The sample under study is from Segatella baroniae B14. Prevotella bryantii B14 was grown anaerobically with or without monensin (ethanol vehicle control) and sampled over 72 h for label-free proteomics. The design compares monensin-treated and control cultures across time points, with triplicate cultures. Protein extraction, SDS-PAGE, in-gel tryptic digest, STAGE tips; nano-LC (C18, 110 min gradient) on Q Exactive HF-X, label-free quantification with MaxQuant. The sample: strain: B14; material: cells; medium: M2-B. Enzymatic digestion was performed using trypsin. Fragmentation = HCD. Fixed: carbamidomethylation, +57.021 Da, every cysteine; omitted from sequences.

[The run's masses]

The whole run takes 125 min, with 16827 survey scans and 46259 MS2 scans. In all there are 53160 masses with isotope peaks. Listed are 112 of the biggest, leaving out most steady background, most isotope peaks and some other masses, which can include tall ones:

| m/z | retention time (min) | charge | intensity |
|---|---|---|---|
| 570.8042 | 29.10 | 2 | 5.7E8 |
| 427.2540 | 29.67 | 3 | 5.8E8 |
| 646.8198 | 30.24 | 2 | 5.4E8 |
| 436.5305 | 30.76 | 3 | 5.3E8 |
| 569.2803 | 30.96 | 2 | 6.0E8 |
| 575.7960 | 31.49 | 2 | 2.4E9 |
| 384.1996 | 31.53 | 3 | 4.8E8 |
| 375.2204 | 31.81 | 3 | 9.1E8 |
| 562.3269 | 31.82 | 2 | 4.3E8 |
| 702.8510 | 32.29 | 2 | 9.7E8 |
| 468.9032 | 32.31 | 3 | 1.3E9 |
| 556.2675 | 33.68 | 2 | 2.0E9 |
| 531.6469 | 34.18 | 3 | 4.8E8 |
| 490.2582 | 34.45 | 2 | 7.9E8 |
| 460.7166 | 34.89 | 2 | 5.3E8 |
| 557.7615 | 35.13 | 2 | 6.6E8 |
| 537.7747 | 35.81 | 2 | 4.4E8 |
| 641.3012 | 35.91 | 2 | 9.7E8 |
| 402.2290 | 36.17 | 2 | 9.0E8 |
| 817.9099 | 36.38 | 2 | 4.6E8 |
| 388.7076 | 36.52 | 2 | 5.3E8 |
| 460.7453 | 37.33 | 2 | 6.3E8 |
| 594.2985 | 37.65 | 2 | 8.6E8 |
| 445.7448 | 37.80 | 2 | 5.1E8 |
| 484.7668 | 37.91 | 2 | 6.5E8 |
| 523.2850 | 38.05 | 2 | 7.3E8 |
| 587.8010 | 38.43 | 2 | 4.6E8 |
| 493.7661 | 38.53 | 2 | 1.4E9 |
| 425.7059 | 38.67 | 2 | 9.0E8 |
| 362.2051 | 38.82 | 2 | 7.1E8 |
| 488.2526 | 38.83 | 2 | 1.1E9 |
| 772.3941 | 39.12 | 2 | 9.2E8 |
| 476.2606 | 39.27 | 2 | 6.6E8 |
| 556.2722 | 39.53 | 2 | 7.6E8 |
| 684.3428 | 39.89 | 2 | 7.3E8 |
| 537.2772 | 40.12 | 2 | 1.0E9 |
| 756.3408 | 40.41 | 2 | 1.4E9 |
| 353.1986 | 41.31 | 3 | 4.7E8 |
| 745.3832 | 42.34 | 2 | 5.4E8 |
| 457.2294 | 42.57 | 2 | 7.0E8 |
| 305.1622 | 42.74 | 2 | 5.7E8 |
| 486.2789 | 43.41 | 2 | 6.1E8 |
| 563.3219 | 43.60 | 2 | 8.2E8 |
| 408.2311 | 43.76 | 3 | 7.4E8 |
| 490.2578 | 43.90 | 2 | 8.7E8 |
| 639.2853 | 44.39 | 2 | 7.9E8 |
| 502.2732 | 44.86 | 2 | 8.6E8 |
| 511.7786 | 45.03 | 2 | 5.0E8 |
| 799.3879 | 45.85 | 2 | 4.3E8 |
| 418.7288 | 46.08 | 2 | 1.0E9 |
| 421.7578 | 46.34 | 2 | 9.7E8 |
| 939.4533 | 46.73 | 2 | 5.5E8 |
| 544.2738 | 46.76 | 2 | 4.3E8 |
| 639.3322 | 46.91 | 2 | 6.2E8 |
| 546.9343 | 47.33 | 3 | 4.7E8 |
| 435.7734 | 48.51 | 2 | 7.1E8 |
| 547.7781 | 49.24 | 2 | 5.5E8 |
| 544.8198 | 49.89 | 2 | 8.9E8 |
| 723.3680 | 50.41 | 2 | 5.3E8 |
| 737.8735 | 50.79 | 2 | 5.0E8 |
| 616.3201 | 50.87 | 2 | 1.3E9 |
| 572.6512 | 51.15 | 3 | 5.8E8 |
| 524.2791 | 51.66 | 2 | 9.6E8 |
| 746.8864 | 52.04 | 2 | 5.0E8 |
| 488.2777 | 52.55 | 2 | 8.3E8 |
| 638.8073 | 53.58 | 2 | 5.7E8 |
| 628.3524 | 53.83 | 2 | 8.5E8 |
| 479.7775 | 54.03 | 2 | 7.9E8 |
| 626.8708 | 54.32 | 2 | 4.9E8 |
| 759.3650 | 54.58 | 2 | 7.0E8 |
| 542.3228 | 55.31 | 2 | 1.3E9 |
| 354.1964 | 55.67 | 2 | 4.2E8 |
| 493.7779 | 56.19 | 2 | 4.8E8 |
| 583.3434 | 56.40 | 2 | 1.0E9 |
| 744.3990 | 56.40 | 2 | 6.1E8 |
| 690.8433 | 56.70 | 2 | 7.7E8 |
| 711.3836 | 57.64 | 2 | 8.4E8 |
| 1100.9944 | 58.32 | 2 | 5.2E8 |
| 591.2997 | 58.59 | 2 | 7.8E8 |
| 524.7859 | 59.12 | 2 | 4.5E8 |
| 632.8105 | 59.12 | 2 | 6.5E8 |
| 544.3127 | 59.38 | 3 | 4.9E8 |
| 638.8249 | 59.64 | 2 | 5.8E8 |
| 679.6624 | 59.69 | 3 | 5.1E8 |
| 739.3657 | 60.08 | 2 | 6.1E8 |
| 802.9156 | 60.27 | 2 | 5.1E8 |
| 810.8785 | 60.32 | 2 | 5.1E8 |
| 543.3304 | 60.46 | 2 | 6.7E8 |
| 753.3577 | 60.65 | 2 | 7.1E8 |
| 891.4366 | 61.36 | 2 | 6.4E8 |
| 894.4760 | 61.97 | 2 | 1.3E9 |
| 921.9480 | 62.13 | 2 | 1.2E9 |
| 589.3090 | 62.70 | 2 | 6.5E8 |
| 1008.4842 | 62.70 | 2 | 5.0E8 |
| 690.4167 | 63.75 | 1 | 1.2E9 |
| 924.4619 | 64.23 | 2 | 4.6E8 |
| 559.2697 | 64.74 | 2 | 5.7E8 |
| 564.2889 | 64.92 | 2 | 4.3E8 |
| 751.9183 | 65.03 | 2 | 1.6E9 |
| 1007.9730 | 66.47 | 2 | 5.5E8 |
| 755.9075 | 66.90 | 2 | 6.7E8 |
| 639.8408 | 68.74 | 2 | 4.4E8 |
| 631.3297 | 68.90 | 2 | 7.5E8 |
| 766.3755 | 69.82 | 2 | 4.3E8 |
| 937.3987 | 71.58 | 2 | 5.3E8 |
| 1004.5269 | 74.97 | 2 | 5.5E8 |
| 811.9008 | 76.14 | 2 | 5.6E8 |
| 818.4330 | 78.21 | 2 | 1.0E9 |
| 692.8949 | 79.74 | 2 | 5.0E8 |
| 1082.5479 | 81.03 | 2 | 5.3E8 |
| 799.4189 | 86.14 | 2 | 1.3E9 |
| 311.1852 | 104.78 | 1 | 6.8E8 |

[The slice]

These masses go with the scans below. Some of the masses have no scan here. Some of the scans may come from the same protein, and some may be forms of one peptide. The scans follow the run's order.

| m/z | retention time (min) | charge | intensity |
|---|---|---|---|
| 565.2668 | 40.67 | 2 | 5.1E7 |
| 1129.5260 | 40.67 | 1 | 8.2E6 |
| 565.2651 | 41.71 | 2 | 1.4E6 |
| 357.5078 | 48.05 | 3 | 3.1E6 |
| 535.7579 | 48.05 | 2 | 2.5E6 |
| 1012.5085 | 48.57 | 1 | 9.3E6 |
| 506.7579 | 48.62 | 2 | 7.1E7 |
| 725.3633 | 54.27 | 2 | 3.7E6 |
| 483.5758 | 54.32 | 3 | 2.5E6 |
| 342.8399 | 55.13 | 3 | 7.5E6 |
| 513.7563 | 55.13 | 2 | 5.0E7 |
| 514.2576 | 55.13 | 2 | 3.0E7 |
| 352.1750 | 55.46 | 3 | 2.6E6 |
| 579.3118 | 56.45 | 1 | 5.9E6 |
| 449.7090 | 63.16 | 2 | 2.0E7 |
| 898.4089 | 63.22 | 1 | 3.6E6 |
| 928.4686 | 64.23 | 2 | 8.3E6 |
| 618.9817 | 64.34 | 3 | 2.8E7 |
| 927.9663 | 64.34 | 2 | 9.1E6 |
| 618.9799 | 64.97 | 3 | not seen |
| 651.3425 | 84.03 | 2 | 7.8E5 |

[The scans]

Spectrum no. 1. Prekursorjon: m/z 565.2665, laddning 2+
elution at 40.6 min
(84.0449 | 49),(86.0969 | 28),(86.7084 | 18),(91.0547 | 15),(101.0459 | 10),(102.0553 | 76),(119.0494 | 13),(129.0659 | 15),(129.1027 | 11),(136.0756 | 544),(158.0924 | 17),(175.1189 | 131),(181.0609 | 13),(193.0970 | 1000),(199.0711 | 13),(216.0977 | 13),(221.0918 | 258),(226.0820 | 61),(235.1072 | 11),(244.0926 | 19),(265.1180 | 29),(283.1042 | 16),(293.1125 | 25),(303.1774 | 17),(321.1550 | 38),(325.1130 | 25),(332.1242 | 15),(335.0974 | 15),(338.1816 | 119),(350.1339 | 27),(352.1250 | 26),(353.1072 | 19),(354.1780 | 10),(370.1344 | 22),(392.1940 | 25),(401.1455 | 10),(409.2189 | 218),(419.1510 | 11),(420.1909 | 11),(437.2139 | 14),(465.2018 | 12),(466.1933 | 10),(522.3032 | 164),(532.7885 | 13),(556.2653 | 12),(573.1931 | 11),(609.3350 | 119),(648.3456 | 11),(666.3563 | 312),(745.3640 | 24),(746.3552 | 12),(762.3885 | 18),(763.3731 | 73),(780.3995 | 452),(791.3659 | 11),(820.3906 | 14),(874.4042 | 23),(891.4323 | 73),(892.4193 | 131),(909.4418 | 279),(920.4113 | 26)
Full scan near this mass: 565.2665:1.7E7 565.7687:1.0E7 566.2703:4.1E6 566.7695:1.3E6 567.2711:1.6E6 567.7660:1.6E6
Proposed sequence: GYENGSLAYR
Confidence in the match: near certain
Matched peaks: 84.0449 immonium E-H2O, 86.0969 immonium L/I, 102.0553 immonium E, 136.0756 immonium Y, 158.0924 y1-NH3, 175.1189 y1, 193.0970 a2, 216.0977 EN-CO internal, 221.0918 b2, 226.0820 EN-H2O internal, 235.1072 AY internal, 244.0926 EN internal, 265.1180 YE-CO internal, 293.1125 YE internal, 321.1550 y2-NH3, 332.1242 b3-H2O, 338.1816 y2, 350.1339 b3, 392.1940 y3-NH3, 409.2189 y3, 522.3032 y4, 556.2653 precursor-H2O++, 609.3350 y5, 648.3456 y6-H2O, 666.3563 y6, 762.3885 y7-H2O, 763.3731 y7-NH3, 780.3995 y7, 891.4323 y8-H2O, 892.4193 y8-NH3, 909.4418 y8

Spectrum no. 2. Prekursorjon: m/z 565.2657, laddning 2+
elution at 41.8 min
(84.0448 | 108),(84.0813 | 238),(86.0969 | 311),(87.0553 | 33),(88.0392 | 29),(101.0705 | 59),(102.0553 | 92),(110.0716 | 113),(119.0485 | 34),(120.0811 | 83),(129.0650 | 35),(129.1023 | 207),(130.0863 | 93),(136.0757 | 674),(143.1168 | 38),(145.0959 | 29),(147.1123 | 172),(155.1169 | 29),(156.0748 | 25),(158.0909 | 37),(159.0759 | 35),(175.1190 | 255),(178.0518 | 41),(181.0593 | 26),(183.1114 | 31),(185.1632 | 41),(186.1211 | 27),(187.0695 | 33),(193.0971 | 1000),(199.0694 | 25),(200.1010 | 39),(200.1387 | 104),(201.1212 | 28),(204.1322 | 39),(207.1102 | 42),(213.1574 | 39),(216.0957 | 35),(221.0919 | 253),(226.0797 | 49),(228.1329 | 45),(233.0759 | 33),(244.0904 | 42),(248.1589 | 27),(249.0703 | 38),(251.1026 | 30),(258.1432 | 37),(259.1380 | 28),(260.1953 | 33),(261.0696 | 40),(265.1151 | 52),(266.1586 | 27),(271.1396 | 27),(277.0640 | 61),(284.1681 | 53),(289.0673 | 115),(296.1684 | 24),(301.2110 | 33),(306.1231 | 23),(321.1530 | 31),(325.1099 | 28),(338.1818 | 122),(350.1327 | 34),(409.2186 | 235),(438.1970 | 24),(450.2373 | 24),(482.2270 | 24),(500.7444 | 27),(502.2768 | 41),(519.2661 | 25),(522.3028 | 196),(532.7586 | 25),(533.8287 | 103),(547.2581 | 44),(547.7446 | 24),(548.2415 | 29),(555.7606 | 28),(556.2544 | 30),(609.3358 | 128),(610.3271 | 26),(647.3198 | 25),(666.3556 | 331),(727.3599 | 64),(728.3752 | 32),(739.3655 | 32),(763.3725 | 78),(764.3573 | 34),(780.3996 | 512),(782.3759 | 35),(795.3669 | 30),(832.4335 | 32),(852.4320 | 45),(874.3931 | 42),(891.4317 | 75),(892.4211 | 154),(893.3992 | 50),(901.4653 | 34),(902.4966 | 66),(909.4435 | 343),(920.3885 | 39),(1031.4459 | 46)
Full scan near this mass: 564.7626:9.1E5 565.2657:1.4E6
The same precursor as scan 1. The peaks in common include that scan's y1, y2, y3, y4, y5, y6, y7 and y8.
Proposed sequence: GYENGSLAYR
Confidence in the match: near certain
Matched peaks: 84.0448 immonium E-H2O, 86.0969 immonium L/I, 87.0553 immonium N, 102.0553 immonium E, 136.0757 immonium Y, 158.0909 y1-NH3, 175.1190 y1, 183.1114 SL-H2O internal, 193.0971 a2, 201.1212 SL internal, 216.0957 EN-CO internal, 221.0919 b2, 226.0797 EN-H2O internal, 244.0904 EN internal, 258.1432 GSL internal, 296.1684 y5-H2O++, 321.1530 y2-NH3, 338.1818 y2, 350.1327 b3, 409.2186 y3, 522.3028 y4, 609.3358 y5, 666.3556 y6, 763.3725 y7-NH3, 780.3996 y7, 891.4317 y8-H2O, 892.4211 y8-NH3, 909.4435 y8

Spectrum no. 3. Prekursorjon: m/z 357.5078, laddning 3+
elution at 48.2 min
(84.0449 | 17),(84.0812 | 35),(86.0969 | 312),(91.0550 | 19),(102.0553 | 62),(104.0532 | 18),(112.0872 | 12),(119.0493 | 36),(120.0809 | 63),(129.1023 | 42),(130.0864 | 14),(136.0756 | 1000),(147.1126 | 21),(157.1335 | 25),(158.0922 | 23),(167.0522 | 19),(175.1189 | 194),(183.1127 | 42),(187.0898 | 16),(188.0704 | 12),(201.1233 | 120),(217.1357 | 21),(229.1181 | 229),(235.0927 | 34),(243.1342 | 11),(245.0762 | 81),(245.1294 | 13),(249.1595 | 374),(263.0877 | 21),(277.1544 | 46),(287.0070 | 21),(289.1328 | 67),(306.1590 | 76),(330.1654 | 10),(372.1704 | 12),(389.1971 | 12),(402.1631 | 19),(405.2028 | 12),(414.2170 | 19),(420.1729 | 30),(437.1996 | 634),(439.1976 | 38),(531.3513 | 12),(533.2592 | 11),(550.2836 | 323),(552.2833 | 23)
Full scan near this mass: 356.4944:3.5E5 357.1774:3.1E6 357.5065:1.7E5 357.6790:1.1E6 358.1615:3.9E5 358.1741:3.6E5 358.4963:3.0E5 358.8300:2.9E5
Proposed sequence: FNPFDM(ox)KR
Confidence in the match: very likely
Matched peaks: 84.0812 immonium K-NH3, 104.0532 immonium M, 112.0872 immonium R-NH3, 120.0809 immonium F, 158.0922 y1-NH3, 175.1189 y1, 405.2028 y6++

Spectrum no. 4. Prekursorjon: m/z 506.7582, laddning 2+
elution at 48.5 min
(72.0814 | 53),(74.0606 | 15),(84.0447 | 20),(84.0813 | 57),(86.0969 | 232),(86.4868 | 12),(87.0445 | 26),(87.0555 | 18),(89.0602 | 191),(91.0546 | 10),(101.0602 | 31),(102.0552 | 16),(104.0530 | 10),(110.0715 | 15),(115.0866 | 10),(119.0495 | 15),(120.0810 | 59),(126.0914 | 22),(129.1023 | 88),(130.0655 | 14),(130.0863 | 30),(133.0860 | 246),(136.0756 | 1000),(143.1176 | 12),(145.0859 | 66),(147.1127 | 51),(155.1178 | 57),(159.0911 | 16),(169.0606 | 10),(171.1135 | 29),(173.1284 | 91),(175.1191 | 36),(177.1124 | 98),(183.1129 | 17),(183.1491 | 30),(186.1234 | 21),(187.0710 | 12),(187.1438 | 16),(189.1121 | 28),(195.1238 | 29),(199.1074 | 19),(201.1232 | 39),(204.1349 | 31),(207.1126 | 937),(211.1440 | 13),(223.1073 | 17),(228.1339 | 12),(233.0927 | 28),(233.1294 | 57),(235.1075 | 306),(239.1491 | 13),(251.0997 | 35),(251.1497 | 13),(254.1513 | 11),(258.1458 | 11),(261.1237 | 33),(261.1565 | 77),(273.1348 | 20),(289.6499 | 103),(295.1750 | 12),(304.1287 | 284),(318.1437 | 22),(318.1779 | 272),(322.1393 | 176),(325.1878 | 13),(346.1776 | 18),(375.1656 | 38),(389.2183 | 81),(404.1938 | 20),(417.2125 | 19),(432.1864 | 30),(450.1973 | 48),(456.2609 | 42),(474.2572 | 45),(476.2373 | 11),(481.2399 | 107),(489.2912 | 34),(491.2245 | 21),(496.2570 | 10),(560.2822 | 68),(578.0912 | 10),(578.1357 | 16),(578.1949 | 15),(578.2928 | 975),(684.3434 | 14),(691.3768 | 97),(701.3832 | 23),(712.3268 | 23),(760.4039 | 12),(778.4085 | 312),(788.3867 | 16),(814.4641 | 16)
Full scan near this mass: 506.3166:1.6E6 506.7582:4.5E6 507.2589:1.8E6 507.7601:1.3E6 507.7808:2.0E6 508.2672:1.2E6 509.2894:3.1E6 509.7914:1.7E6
Proposed sequence: AYSLPYGGGK
Confidence in the match: near certain
Matched peaks: 84.0813 immonium K-NH3, 86.0969 immonium L/I, 129.1023 y1-H2O, 130.0863 y1-NH3, 136.0756 immonium Y, 147.1127 y1, 173.1284 SL-CO internal, 183.1129 SL-H2O internal, 183.1491 LP-CO internal, 186.1234 y2-H2O, 201.1232 SL internal, 204.1349 y2, 207.1126 a2, 211.1440 LP internal, 233.1294 PY-CO internal, 235.1075 b2, 261.1237 PY internal, 261.1565 y3, 289.6499 y6++, 304.1287 b3-H2O, 318.1437 PYG internal, 318.1779 y4, 322.1393 b3, 375.1656 PYGG internal, 417.2125 b4-H2O, 432.1864 PYGGG internal, 481.2399 y5, 578.2928 y6, 691.3768 y7, 760.4039 y8-H2O, 778.4085 y8

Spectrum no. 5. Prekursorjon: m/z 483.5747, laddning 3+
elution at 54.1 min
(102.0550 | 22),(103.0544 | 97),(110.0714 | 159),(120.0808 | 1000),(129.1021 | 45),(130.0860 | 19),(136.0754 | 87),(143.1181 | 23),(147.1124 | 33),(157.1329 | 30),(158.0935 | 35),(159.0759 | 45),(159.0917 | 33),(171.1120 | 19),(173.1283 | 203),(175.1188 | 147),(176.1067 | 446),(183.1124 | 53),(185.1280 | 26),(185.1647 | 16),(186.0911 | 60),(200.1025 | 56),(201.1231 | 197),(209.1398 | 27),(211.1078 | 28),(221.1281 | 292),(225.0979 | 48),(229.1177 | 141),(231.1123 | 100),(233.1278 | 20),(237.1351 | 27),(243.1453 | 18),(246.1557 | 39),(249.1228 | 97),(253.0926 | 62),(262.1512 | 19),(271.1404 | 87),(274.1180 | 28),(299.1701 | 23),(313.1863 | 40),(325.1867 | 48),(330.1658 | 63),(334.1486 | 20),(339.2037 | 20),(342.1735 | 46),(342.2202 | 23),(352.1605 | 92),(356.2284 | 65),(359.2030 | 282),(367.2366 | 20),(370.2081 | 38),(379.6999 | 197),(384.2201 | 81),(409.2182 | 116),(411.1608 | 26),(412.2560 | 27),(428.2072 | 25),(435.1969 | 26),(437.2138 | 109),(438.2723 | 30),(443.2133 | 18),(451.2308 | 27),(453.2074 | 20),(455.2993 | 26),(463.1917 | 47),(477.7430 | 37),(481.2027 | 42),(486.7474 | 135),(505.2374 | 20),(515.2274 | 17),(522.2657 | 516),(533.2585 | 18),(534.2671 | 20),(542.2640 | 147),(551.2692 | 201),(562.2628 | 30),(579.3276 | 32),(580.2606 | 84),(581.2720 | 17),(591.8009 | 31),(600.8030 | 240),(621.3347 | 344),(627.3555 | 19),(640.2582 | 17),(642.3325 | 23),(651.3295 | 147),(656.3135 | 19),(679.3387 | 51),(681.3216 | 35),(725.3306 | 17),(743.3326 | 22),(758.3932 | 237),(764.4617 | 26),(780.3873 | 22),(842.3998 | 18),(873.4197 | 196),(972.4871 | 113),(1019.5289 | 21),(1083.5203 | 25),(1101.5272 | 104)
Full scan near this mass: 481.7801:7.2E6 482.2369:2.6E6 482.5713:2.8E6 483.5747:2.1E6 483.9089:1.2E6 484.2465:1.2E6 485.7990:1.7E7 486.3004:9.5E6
Proposed sequence: FTVEVDHVYPSR
Confidence in the match: near certain
Matched peaks: 102.0550 immonium E, 110.0714 immonium H, 120.0808 immonium F, 136.0754 immonium Y, 158.0935 y1-NH3, 173.1283 TV-CO internal, 175.1188 y1, 183.1124 TV-H2O internal, 201.1231 TV internal, 209.1398 HV-CO internal, 211.1078 VE-H2O internal, 221.1281 a2, 225.0979 DH-CO internal, 229.1177 VE internal, 231.1123 b2-H2O, 237.1351 HV internal, 249.1228 b2, 253.0926 DH internal, 262.1512 y2, 330.1658 TVE internal, 342.1735 y3-NH3, 352.1605 VDH internal, 359.2030 y3, 379.6999 y6++, 428.2072 y7-H2O++, 437.2138 y7++, 443.2133 VEVD internal, 451.2308 VDHV internal, 477.7430 y8-H2O++, 481.2027 EVDH internal, 486.7474 y8++, 505.2374 y4-NH3, 515.2274 DHVY internal, 522.2657 y4, 542.2640 y9-H2O++, 551.2692 y9++, 591.8009 y10-H2O++, 600.8030 y10++, 621.3347 y5, 651.3295 y11++, 758.3932 y6, 873.4197 y7, 972.4871 y8, 1083.5203 y9-H2O, 1101.5272 y9

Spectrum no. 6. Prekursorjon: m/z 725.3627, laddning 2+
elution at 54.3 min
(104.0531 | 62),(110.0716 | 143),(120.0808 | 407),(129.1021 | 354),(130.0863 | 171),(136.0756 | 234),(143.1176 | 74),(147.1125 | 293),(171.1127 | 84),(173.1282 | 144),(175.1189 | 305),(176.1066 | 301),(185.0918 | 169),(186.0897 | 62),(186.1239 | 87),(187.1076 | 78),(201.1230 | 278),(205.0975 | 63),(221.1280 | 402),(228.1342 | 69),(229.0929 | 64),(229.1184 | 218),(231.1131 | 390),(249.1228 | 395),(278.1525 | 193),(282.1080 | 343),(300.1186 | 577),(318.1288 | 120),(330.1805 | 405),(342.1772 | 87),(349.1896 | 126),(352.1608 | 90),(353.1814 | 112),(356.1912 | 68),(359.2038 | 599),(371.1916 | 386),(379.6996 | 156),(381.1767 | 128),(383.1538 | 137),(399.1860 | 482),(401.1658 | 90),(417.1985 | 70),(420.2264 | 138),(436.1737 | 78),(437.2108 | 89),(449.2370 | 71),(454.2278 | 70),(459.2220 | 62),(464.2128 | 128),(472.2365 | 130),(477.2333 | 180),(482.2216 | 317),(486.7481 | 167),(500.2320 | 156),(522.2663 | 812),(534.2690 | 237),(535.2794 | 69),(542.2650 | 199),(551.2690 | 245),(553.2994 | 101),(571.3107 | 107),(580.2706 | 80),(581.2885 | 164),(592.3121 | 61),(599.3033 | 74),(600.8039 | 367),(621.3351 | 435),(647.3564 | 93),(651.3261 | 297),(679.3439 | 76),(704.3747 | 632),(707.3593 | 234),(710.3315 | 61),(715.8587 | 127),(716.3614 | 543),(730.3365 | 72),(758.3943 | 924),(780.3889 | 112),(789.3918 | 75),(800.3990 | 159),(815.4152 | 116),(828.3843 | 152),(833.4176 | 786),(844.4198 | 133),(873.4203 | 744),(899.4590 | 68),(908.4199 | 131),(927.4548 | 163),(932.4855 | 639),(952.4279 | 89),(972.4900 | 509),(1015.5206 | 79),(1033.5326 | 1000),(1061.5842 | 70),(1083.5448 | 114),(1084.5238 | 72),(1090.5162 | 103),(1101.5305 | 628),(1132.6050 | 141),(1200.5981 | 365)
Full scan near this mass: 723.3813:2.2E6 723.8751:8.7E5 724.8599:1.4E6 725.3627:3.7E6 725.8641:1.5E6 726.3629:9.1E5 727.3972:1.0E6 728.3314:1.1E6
Proposed sequence: FTVEVDHVYPSR with an M+1 precursor
Confidence in the match: near certain
Matched peaks: 110.0716 immonium H, 120.0808 immonium F, 136.0756 immonium Y, 173.1282 TV-CO internal, 175.1189 y1, 185.0918 PS internal, 201.1230 TV internal, 221.1280 a2, 229.1184 VE internal, 231.1131 b2-H2O, 249.1228 b2, 330.1805 b3-H2O, 342.1772 y3-NH3, 352.1608 VDH internal, 359.2038 y3, 379.6996 y6++, 437.2108 y7++, 449.2370 a4, 459.2220 b4-H2O, 477.2333 b4, 486.7481 y8++, 522.2663 y4, 542.2650 y9-H2O++, 551.2690 y9++, 600.8039 y10++, 621.3351 y5, 651.3261 y11++, 715.8587 precursor-H2O++, 716.3614 precursor-H2O++ 13C, 758.3943 y6, 828.3843 b7, 873.4203 y7, 899.4590 a8, 927.4548 b8, 972.4900 y8, 1090.5162 b9, 1101.5305 y9, 1200.5981 y10

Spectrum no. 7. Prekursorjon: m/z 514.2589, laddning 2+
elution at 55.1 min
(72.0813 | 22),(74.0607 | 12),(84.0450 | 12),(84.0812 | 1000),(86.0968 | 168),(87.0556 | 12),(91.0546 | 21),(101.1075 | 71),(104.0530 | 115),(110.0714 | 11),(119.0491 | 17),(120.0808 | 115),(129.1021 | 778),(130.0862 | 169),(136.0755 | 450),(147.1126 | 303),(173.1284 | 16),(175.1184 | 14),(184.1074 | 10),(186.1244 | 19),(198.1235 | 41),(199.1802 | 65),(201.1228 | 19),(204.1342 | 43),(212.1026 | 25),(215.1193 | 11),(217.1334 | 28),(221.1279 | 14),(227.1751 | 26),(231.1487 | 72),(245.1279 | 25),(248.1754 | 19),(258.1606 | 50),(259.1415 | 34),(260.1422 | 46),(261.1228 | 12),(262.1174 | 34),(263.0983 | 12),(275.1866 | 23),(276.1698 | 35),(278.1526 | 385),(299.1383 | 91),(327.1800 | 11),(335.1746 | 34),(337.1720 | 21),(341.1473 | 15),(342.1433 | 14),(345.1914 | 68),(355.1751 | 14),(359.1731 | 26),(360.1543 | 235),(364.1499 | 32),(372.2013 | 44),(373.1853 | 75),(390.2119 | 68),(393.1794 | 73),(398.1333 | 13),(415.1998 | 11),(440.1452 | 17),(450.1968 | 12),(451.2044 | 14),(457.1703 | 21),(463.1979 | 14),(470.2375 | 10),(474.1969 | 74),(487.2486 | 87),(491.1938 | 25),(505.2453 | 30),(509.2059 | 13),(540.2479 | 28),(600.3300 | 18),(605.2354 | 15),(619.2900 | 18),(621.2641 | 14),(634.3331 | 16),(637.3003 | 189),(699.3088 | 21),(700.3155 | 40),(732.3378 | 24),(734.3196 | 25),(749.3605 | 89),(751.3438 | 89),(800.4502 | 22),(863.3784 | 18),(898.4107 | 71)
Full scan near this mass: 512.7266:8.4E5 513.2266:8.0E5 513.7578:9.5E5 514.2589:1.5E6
Proposed sequence: KFNPFDMK with an M+1 precursor
Confidence in the match: near certain
Matched peaks: 84.0812 immonium K-NH3, 87.0556 immonium N, 101.1075 a1, 104.0530 immonium M, 120.0808 immonium F, 129.1021 y1-H2O, 130.0862 y1-NH3, 147.1126 y1, 248.1754 a2, 258.1606 b2-H2O, 259.1415 b2-NH3, 260.1422 y2-H2O, 261.1228 y2-NH3, 262.1174 y4-NH3++, 276.1698 b2, 278.1526 y2, 359.1731 FNP internal, 360.1543 PFD internal, 372.2013 b3-H2O, 373.1853 b3-NH3, 390.2119 b3, 393.1794 y3, 470.2375 b4-NH3, 474.1969 NPFD internal, 491.1938 PFDM internal, 505.2453 precursor-NH3++, 540.2479 y4, 619.2900 y5-H2O, 634.3331 b5, 637.3003 y5, 732.3378 b6-NH3, 734.3196 y6-NH3, 749.3605 b6, 751.3438 y6, 863.3784 b7-NH3, 898.4107 y7

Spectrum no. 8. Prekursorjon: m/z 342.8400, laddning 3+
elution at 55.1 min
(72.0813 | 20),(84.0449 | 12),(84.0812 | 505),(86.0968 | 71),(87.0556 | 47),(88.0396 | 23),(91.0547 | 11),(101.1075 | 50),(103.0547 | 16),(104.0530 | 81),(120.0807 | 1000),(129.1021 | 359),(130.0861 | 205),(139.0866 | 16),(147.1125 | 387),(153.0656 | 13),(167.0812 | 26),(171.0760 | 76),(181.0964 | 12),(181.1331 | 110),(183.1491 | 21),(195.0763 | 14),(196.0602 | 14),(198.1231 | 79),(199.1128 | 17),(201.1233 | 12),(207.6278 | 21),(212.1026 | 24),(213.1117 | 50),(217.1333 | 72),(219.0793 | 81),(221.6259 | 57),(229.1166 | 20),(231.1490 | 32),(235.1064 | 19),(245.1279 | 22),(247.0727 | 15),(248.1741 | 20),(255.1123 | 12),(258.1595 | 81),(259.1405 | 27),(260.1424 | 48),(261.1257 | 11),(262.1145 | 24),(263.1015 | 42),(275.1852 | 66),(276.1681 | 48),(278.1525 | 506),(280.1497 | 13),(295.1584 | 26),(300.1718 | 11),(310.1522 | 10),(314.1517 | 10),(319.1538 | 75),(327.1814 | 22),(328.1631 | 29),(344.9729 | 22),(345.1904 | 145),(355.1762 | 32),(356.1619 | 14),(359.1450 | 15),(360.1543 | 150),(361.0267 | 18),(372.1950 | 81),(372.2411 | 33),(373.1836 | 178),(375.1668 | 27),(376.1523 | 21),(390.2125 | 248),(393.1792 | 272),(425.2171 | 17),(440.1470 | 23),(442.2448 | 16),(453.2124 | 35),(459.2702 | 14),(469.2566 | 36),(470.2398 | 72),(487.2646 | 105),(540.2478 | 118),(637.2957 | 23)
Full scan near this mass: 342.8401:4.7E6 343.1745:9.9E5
Proposed sequence: KFNPFDMK
Confidence in the match: near certain
Matched peaks: 84.0812 immonium K-NH3, 87.0556 immonium N, 88.0396 immonium D, 101.1075 a1, 104.0530 immonium M, 120.0807 immonium F, 129.1021 y1-H2O, 130.0861 y1-NH3, 147.1125 y1, 212.1026 NP internal, 217.1333 PF-CO internal, 219.0793 DM-CO internal, 235.1064 FD-CO internal, 245.1279 PF internal, 247.0727 DM internal, 248.1741 a2, 258.1595 b2-H2O, 259.1405 b2-NH3, 260.1424 y2-H2O, 261.1257 y2-NH3, 262.1145 y4-NH3++, 263.1015 FD internal, 276.1681 b2, 278.1525 y2, 319.1538 y5++, 360.1543 PFD internal, 373.1836 b3-NH3, 375.1668 y3-H2O, 376.1523 y3-NH3, 390.2125 b3, 393.1792 y3, 459.2702 a4, 469.2566 b4-H2O, 470.2398 b4-NH3, 487.2646 b4, 540.2478 y4, 637.2957 y5

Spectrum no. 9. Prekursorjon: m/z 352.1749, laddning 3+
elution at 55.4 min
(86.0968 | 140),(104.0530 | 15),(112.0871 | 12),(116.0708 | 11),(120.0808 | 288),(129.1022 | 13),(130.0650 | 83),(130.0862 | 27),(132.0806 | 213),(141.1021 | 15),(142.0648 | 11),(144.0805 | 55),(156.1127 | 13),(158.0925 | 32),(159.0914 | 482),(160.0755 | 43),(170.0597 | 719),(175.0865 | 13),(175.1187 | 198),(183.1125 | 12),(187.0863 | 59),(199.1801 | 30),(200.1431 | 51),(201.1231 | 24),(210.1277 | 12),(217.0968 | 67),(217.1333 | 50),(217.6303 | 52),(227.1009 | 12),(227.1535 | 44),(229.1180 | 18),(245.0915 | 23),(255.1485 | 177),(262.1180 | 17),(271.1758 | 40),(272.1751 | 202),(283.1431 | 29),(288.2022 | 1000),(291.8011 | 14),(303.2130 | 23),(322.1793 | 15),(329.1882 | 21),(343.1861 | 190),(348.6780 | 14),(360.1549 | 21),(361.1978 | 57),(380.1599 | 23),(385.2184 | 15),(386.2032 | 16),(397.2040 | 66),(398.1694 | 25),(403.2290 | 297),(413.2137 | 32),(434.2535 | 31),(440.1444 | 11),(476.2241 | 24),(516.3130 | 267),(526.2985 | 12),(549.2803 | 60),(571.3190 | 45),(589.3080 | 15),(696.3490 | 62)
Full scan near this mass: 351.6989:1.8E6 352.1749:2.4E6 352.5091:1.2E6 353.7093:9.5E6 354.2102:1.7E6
Proposed sequence: FNPFDMKR
Confidence in the match: near certain
Matched peaks: 104.0530 immonium M, 112.0871 immonium R-NH3, 120.0808 immonium F, 158.0925 y1-NH3, 175.1187 y1, 217.6303 y3++, 245.0915 b2-NH3, 262.1180 b2, 303.2130 y2, 348.6780 y5++, 397.2040 y6++, 434.2535 y3, 549.2803 y4, 696.3490 y5

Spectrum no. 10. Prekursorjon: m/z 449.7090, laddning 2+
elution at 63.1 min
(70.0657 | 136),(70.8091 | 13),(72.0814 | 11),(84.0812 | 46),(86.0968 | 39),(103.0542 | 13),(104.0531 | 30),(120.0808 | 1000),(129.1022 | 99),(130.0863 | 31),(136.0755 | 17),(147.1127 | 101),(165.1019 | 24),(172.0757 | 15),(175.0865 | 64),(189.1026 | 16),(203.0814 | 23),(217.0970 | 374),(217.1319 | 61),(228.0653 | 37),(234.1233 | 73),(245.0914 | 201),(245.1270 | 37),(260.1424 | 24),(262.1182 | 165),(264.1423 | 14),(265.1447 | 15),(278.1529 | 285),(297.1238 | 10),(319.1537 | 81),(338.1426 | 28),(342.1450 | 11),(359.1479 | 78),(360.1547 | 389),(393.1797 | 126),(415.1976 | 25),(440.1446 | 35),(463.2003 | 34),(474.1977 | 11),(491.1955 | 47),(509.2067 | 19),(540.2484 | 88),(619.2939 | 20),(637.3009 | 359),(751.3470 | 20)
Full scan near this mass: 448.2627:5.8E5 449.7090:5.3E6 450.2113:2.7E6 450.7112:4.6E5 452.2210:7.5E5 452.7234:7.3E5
Compared with scan 8, the neutral mass is about 128.09 Da lighter. The peaks in common include scan 8's y1, y2, y3, y4, y5 and y5++. Moved by the same mass: that scan's b3 to 262.1182 (b2 here).
Proposed sequence: FNPFDMK
Confidence in the match: near certain
Matched peaks: 70.0657 immonium P, 84.0812 immonium K-NH3, 104.0531 immonium M, 120.0808 immonium F, 129.1022 y1-H2O, 130.0863 y1-NH3, 147.1127 y1, 217.1319 PF-CO internal, 234.1233 a2, 245.0914 b2-NH3, 245.1270 PF internal, 260.1424 y2-H2O, 262.1182 b2, 278.1529 y2, 319.1537 y5++, 342.1450 b3-NH3, 360.1547 PFD internal, 393.1797 y3, 474.1977 NPFD internal, 491.1955 PFDM internal, 540.2484 y4, 619.2939 y5-H2O, 637.3009 y5, 751.3470 y6

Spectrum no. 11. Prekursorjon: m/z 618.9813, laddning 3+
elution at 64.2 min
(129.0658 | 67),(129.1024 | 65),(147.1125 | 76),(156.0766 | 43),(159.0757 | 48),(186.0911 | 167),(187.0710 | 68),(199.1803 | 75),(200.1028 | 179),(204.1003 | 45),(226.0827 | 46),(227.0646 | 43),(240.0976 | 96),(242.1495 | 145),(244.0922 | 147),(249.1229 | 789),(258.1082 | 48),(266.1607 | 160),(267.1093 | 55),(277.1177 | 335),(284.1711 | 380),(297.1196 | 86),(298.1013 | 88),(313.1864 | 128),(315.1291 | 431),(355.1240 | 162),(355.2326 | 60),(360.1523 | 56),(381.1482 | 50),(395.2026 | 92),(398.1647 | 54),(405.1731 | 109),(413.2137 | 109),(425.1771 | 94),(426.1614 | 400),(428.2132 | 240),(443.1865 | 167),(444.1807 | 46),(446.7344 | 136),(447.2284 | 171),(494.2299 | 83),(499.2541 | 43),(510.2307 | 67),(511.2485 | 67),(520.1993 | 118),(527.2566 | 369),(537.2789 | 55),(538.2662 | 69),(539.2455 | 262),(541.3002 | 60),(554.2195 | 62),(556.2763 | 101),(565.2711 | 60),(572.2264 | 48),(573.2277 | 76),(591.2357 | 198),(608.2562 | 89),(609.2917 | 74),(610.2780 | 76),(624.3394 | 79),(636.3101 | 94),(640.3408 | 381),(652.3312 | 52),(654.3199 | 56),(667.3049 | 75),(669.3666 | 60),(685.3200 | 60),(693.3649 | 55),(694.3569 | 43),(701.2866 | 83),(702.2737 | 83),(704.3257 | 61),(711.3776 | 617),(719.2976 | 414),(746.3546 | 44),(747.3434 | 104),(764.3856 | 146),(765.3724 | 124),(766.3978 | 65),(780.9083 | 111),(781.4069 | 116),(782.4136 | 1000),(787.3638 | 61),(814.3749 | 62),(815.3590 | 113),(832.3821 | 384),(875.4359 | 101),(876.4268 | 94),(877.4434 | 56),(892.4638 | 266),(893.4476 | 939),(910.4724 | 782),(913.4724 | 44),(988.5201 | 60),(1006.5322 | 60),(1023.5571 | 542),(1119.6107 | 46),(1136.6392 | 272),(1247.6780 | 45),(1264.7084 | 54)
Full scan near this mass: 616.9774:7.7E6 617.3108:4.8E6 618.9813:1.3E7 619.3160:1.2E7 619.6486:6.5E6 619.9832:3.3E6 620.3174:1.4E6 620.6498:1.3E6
Proposed sequence: FEQDAQLIQAALNEHK
Confidence in the match: near certain
Matched peaks: 129.1024 y1-H2O, 147.1125 y1, 159.0757 DA-CO internal, 187.0710 DA internal, 200.1028 AQ internal, 240.0976 EQ-H2O internal, 242.1495 QL internal, 244.0922 QD internal, 249.1229 a2, 258.1082 EQ internal, 266.1607 y2-H2O, 267.1093 EH internal, 277.1177 b2, 284.1711 y2, 313.1864 AQL internal, 315.1291 QDA internal, 355.2326 QLI internal, 381.1482 NEH internal, 395.2026 y3-H2O, 405.1731 b3, 413.2137 y3, 428.2132 DAQL internal, 443.1865 QDAQ internal, 446.7344 y8-H2O++, 447.2284 y8-NH3++, 510.2307 y4-NH3, 520.1993 b4, 527.2566 y4, 573.2277 b5-H2O, 591.2357 b5, 624.3394 y11-NH3++, 640.3408 y5, 693.3649 y6-H2O, 694.3569 y6-NH3, 701.2866 b6-H2O, 702.2737 b6-NH3, 711.3776 y6, 719.2976 b6, 780.9083 y14-H2O++, 781.4069 y14-NH3++, 782.4136 y7, 814.3749 b7-H2O, 815.3590 b7-NH3, 832.3821 b7, 892.4638 y8-H2O, 893.4476 y8-NH3, 910.4724 y8, 1006.5322 y9-NH3, 1023.5571 y9, 1119.6107 y10-NH3, 1136.6392 y10, 1247.6780 y11-NH3, 1264.7084 y11

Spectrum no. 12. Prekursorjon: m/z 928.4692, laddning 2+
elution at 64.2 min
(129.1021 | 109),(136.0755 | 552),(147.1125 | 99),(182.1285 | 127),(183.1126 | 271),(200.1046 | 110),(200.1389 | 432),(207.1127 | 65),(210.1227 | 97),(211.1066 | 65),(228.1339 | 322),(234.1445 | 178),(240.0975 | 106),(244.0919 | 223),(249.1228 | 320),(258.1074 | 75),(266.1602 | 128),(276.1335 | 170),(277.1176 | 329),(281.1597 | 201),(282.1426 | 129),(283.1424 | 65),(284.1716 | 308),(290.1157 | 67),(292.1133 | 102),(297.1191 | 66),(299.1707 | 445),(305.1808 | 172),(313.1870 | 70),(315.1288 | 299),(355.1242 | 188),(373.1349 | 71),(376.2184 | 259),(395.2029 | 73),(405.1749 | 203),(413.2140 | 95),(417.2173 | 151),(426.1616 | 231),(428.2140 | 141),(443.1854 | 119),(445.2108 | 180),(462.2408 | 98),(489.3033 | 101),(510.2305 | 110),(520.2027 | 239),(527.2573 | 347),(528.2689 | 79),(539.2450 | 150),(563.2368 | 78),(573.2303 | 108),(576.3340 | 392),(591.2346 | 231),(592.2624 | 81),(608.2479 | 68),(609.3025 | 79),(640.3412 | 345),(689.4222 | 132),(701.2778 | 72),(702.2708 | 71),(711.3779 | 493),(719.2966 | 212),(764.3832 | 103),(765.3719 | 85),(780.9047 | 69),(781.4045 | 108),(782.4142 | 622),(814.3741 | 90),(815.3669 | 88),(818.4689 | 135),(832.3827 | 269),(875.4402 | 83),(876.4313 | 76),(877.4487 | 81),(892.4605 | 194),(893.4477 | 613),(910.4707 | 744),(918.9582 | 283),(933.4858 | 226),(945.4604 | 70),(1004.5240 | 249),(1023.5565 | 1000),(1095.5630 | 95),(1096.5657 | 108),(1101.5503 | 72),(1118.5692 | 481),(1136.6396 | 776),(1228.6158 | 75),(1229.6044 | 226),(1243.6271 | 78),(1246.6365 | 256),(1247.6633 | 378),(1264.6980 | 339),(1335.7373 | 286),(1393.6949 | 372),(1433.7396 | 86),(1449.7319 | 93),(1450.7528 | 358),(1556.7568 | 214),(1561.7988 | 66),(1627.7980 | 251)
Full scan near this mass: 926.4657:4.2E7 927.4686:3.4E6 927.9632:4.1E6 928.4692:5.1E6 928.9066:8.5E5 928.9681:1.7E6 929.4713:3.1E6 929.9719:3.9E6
Proposed sequence: FEQDAQLIQAALNEHK with an M+1 precursor
Confidence in the match: near certain
Matched peaks: 129.1021 y1-H2O, 147.1125 y1, 200.1046 AQ internal, 200.1389 LN-CO internal, 228.1339 LN internal, 240.0975 EQ-H2O internal, 244.0919 QD internal, 249.1228 a2, 258.1074 EQ internal, 266.1602 y2-H2O, 277.1176 b2, 284.1716 y2, 299.1707 ALN internal, 313.1870 AQL internal, 315.1288 QDA internal, 355.1242 EQD-H2O internal, 373.1349 EQD internal, 395.2029 y3-H2O, 405.1749 b3, 413.2140 y3, 428.2140 DAQL internal, 443.1854 QDAQ internal, 510.2305 y4-NH3, 520.2027 b4, 527.2573 y4, 573.2303 b5-H2O, 591.2346 b5, 640.3412 y5, 702.2708 b6-NH3, 711.3779 y6, 719.2966 b6, 780.9047 y14-H2O++, 781.4045 y14-NH3++, 782.4142 y7, 814.3741 b7-H2O, 832.3827 b7, 892.4605 y8-H2O, 893.4477 y8-NH3, 910.4707 y8, 918.9582 precursor-H2O++, 945.4604 b8, 1023.5565 y9, 1136.6396 y10, 1247.6633 y11-NH3, 1264.6980 y11, 1335.7373 y12, 1433.7396 y13-NH3, 1450.7528 y13, 1561.7988 y14-NH3

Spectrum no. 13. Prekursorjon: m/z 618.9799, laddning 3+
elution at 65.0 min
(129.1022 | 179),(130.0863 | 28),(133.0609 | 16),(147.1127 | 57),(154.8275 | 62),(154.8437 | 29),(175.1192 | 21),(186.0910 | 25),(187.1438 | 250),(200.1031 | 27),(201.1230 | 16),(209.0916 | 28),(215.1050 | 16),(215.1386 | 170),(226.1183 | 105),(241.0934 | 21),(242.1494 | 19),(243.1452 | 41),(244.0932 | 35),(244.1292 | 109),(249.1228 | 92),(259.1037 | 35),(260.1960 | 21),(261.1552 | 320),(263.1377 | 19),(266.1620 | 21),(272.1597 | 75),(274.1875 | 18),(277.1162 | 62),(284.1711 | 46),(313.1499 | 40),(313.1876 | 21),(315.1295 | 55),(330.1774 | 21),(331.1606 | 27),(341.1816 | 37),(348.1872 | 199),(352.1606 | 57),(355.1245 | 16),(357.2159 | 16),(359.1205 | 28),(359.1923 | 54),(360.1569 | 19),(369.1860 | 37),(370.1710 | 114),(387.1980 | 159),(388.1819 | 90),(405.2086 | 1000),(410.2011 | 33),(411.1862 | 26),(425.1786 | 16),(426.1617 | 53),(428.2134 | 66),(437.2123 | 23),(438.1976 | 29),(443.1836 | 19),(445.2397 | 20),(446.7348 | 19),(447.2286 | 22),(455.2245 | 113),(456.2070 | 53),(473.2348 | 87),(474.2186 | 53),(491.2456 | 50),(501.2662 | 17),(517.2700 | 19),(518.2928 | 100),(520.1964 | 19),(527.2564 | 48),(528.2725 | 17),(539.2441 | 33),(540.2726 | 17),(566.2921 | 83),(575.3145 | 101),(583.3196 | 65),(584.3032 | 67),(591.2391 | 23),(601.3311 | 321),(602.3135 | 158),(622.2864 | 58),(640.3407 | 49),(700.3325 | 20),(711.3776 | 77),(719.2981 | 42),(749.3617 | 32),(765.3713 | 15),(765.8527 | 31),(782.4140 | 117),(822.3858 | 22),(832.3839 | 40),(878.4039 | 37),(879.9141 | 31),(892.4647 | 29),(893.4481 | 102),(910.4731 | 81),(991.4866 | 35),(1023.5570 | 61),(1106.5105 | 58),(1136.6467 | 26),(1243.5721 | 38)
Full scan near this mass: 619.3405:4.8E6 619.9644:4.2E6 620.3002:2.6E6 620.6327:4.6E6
Same precursor as scan 11. Recurring here: that scan's y2, y4, y5, y6, y7, y8, y9 and y10.
Proposed sequence: FEQDAQLIQAALNEHK
Confidence in the match: near certain
Matched peaks: 129.1022 y1-H2O, 130.0863 y1-NH3, 147.1127 y1, 249.1228 a2, 266.1620 y2-H2O, 277.1162 b2, 284.1711 y2, 446.7348 y8-H2O++, 447.2286 y8-NH3++, 527.2564 y4, 591.2391 b5, 640.3407 y5, 711.3776 y6, 719.2981 b6, 782.4140 y7, 832.3839 b7, 892.4647 y8-H2O, 893.4481 y8-NH3, 910.4731 y8, 1023.5570 y9, 1136.6467 y10
Probably co-isolated: VDLMGVHDIETMNEVR, charge 3, m/z 619.96; its peaks: 175.1192 y1, 274.1875 y2, 517.2700 y4, 749.3617 y6, 878.4039 y7, 991.4866 y8, 1106.5105 y9, 1243.5721 y10

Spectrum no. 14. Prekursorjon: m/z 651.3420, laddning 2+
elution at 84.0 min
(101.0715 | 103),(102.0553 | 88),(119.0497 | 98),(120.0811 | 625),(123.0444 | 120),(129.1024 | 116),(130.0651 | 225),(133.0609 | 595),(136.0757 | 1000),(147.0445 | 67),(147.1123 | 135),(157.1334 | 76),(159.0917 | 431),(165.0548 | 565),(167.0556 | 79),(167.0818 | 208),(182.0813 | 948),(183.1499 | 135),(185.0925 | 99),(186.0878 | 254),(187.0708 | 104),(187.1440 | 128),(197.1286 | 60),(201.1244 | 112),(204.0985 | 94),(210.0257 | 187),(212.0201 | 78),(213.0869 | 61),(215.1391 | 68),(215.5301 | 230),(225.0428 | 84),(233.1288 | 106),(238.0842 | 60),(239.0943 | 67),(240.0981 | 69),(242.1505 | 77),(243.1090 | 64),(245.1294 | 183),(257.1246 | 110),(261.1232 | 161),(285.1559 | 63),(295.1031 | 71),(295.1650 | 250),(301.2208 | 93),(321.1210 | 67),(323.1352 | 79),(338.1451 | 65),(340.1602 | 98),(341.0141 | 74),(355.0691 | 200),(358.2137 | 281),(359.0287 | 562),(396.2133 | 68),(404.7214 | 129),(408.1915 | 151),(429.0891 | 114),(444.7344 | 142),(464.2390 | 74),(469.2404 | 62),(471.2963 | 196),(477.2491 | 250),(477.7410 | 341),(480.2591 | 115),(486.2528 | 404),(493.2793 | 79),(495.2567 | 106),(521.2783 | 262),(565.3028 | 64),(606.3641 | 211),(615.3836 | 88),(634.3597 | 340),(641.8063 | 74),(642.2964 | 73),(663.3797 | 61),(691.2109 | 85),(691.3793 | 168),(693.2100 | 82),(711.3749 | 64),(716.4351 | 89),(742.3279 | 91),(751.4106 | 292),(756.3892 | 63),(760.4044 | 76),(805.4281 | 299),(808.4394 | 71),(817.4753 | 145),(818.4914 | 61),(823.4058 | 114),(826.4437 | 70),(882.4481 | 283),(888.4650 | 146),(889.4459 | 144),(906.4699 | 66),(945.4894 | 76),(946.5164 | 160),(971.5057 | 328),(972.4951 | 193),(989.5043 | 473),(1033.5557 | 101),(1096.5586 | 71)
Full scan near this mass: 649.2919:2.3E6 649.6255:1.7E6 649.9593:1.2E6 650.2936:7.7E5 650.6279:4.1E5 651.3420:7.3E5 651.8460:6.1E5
Proposed sequence: YPFLLGNTTIY
Confidence in the match: near certain
Matched peaks: 120.0811 immonium F, 136.0757 immonium Y, 182.0813 y1, 233.1288 a2, 261.1232 b2, 285.1559 LGN internal, 295.1650 y2, 358.2137 PFL internal, 396.2133 y3, 408.1915 b3, 471.2963 PFLL internal, 493.2793 a4, 521.2783 b4, 606.3641 a5, 634.3597 b5, 691.3793 b6, 805.4281 b7, 888.4650 b8-H2O, 889.4459 b8-NH3, 906.4699 b8, 989.5043 b9-H2O

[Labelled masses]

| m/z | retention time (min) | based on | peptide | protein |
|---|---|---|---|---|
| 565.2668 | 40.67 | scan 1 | GYENGSLAYR | Putative outer membrane protein (D8DT46) |
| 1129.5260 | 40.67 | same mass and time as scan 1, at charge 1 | GYENGSLAYR | Putative outer membrane protein (D8DT46) |
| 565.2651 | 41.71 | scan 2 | GYENGSLAYR | Putative outer membrane protein (D8DT46) |
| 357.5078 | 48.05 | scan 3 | FNPFDM(ox)KR | Putative outer membrane protein (D8DT46) |
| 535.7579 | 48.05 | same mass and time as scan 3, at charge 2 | FNPFDM(ox)KR | Putative outer membrane protein (D8DT46) |
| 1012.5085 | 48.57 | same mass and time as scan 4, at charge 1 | AYSLPYGGGK | Uncharacterized protein (D8DUS7) |
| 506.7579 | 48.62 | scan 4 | AYSLPYGGGK | Uncharacterized protein (D8DUS7) |
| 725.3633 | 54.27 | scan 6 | FTVEVDHVYPSR with an M+1 precursor | Uncharacterized protein (D8DUS7) |
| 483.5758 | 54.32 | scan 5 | FTVEVDHVYPSR | Uncharacterized protein (D8DUS7) |
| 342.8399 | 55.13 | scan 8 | KFNPFDMK | Putative outer membrane protein (D8DT46) |
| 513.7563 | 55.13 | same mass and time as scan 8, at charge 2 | KFNPFDMK | Putative outer membrane protein (D8DT46) |
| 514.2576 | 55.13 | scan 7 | KFNPFDMK with an M+1 precursor | Putative outer membrane protein (D8DT46) |
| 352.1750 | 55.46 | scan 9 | FNPFDMKR | Putative outer membrane protein (D8DT46) |
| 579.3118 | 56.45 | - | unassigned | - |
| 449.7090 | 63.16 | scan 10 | FNPFDMK | Putative outer membrane protein (D8DT46) |
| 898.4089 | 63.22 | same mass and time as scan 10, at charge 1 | FNPFDMK | Putative outer membrane protein (D8DT46) |
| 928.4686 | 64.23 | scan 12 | FEQDAQLIQAALNEHK with an M+1 precursor | Uncharacterized protein (D8DUS7) |
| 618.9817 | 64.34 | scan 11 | FEQDAQLIQAALNEHK | Uncharacterized protein (D8DUS7) |
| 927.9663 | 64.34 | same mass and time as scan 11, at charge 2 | FEQDAQLIQAALNEHK | Uncharacterized protein (D8DUS7) |
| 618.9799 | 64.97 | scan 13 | FEQDAQLIQAALNEHK | Uncharacterized protein (D8DUS7) |
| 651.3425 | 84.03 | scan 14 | YPFLLGNTTIY | Putative outer membrane protein (D8DT46) |

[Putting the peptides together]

- Scans 1, 2, 3, 7, 8, 9, 10 and 14: 5 peptides of Putative outer membrane protein (PBR_2909, D8DT46, Segatella baroniae). These scans cover residues 39-48, 61-71 and 87-95 of its 141 residues.
- Scans 4, 5, 6, 11, 12 and 13: 3 peptides of Uncharacterized protein (PBR_1829, D8DUS7, Segatella baroniae). These scans cover residues 29-56 and 85-94 of its 160 residues.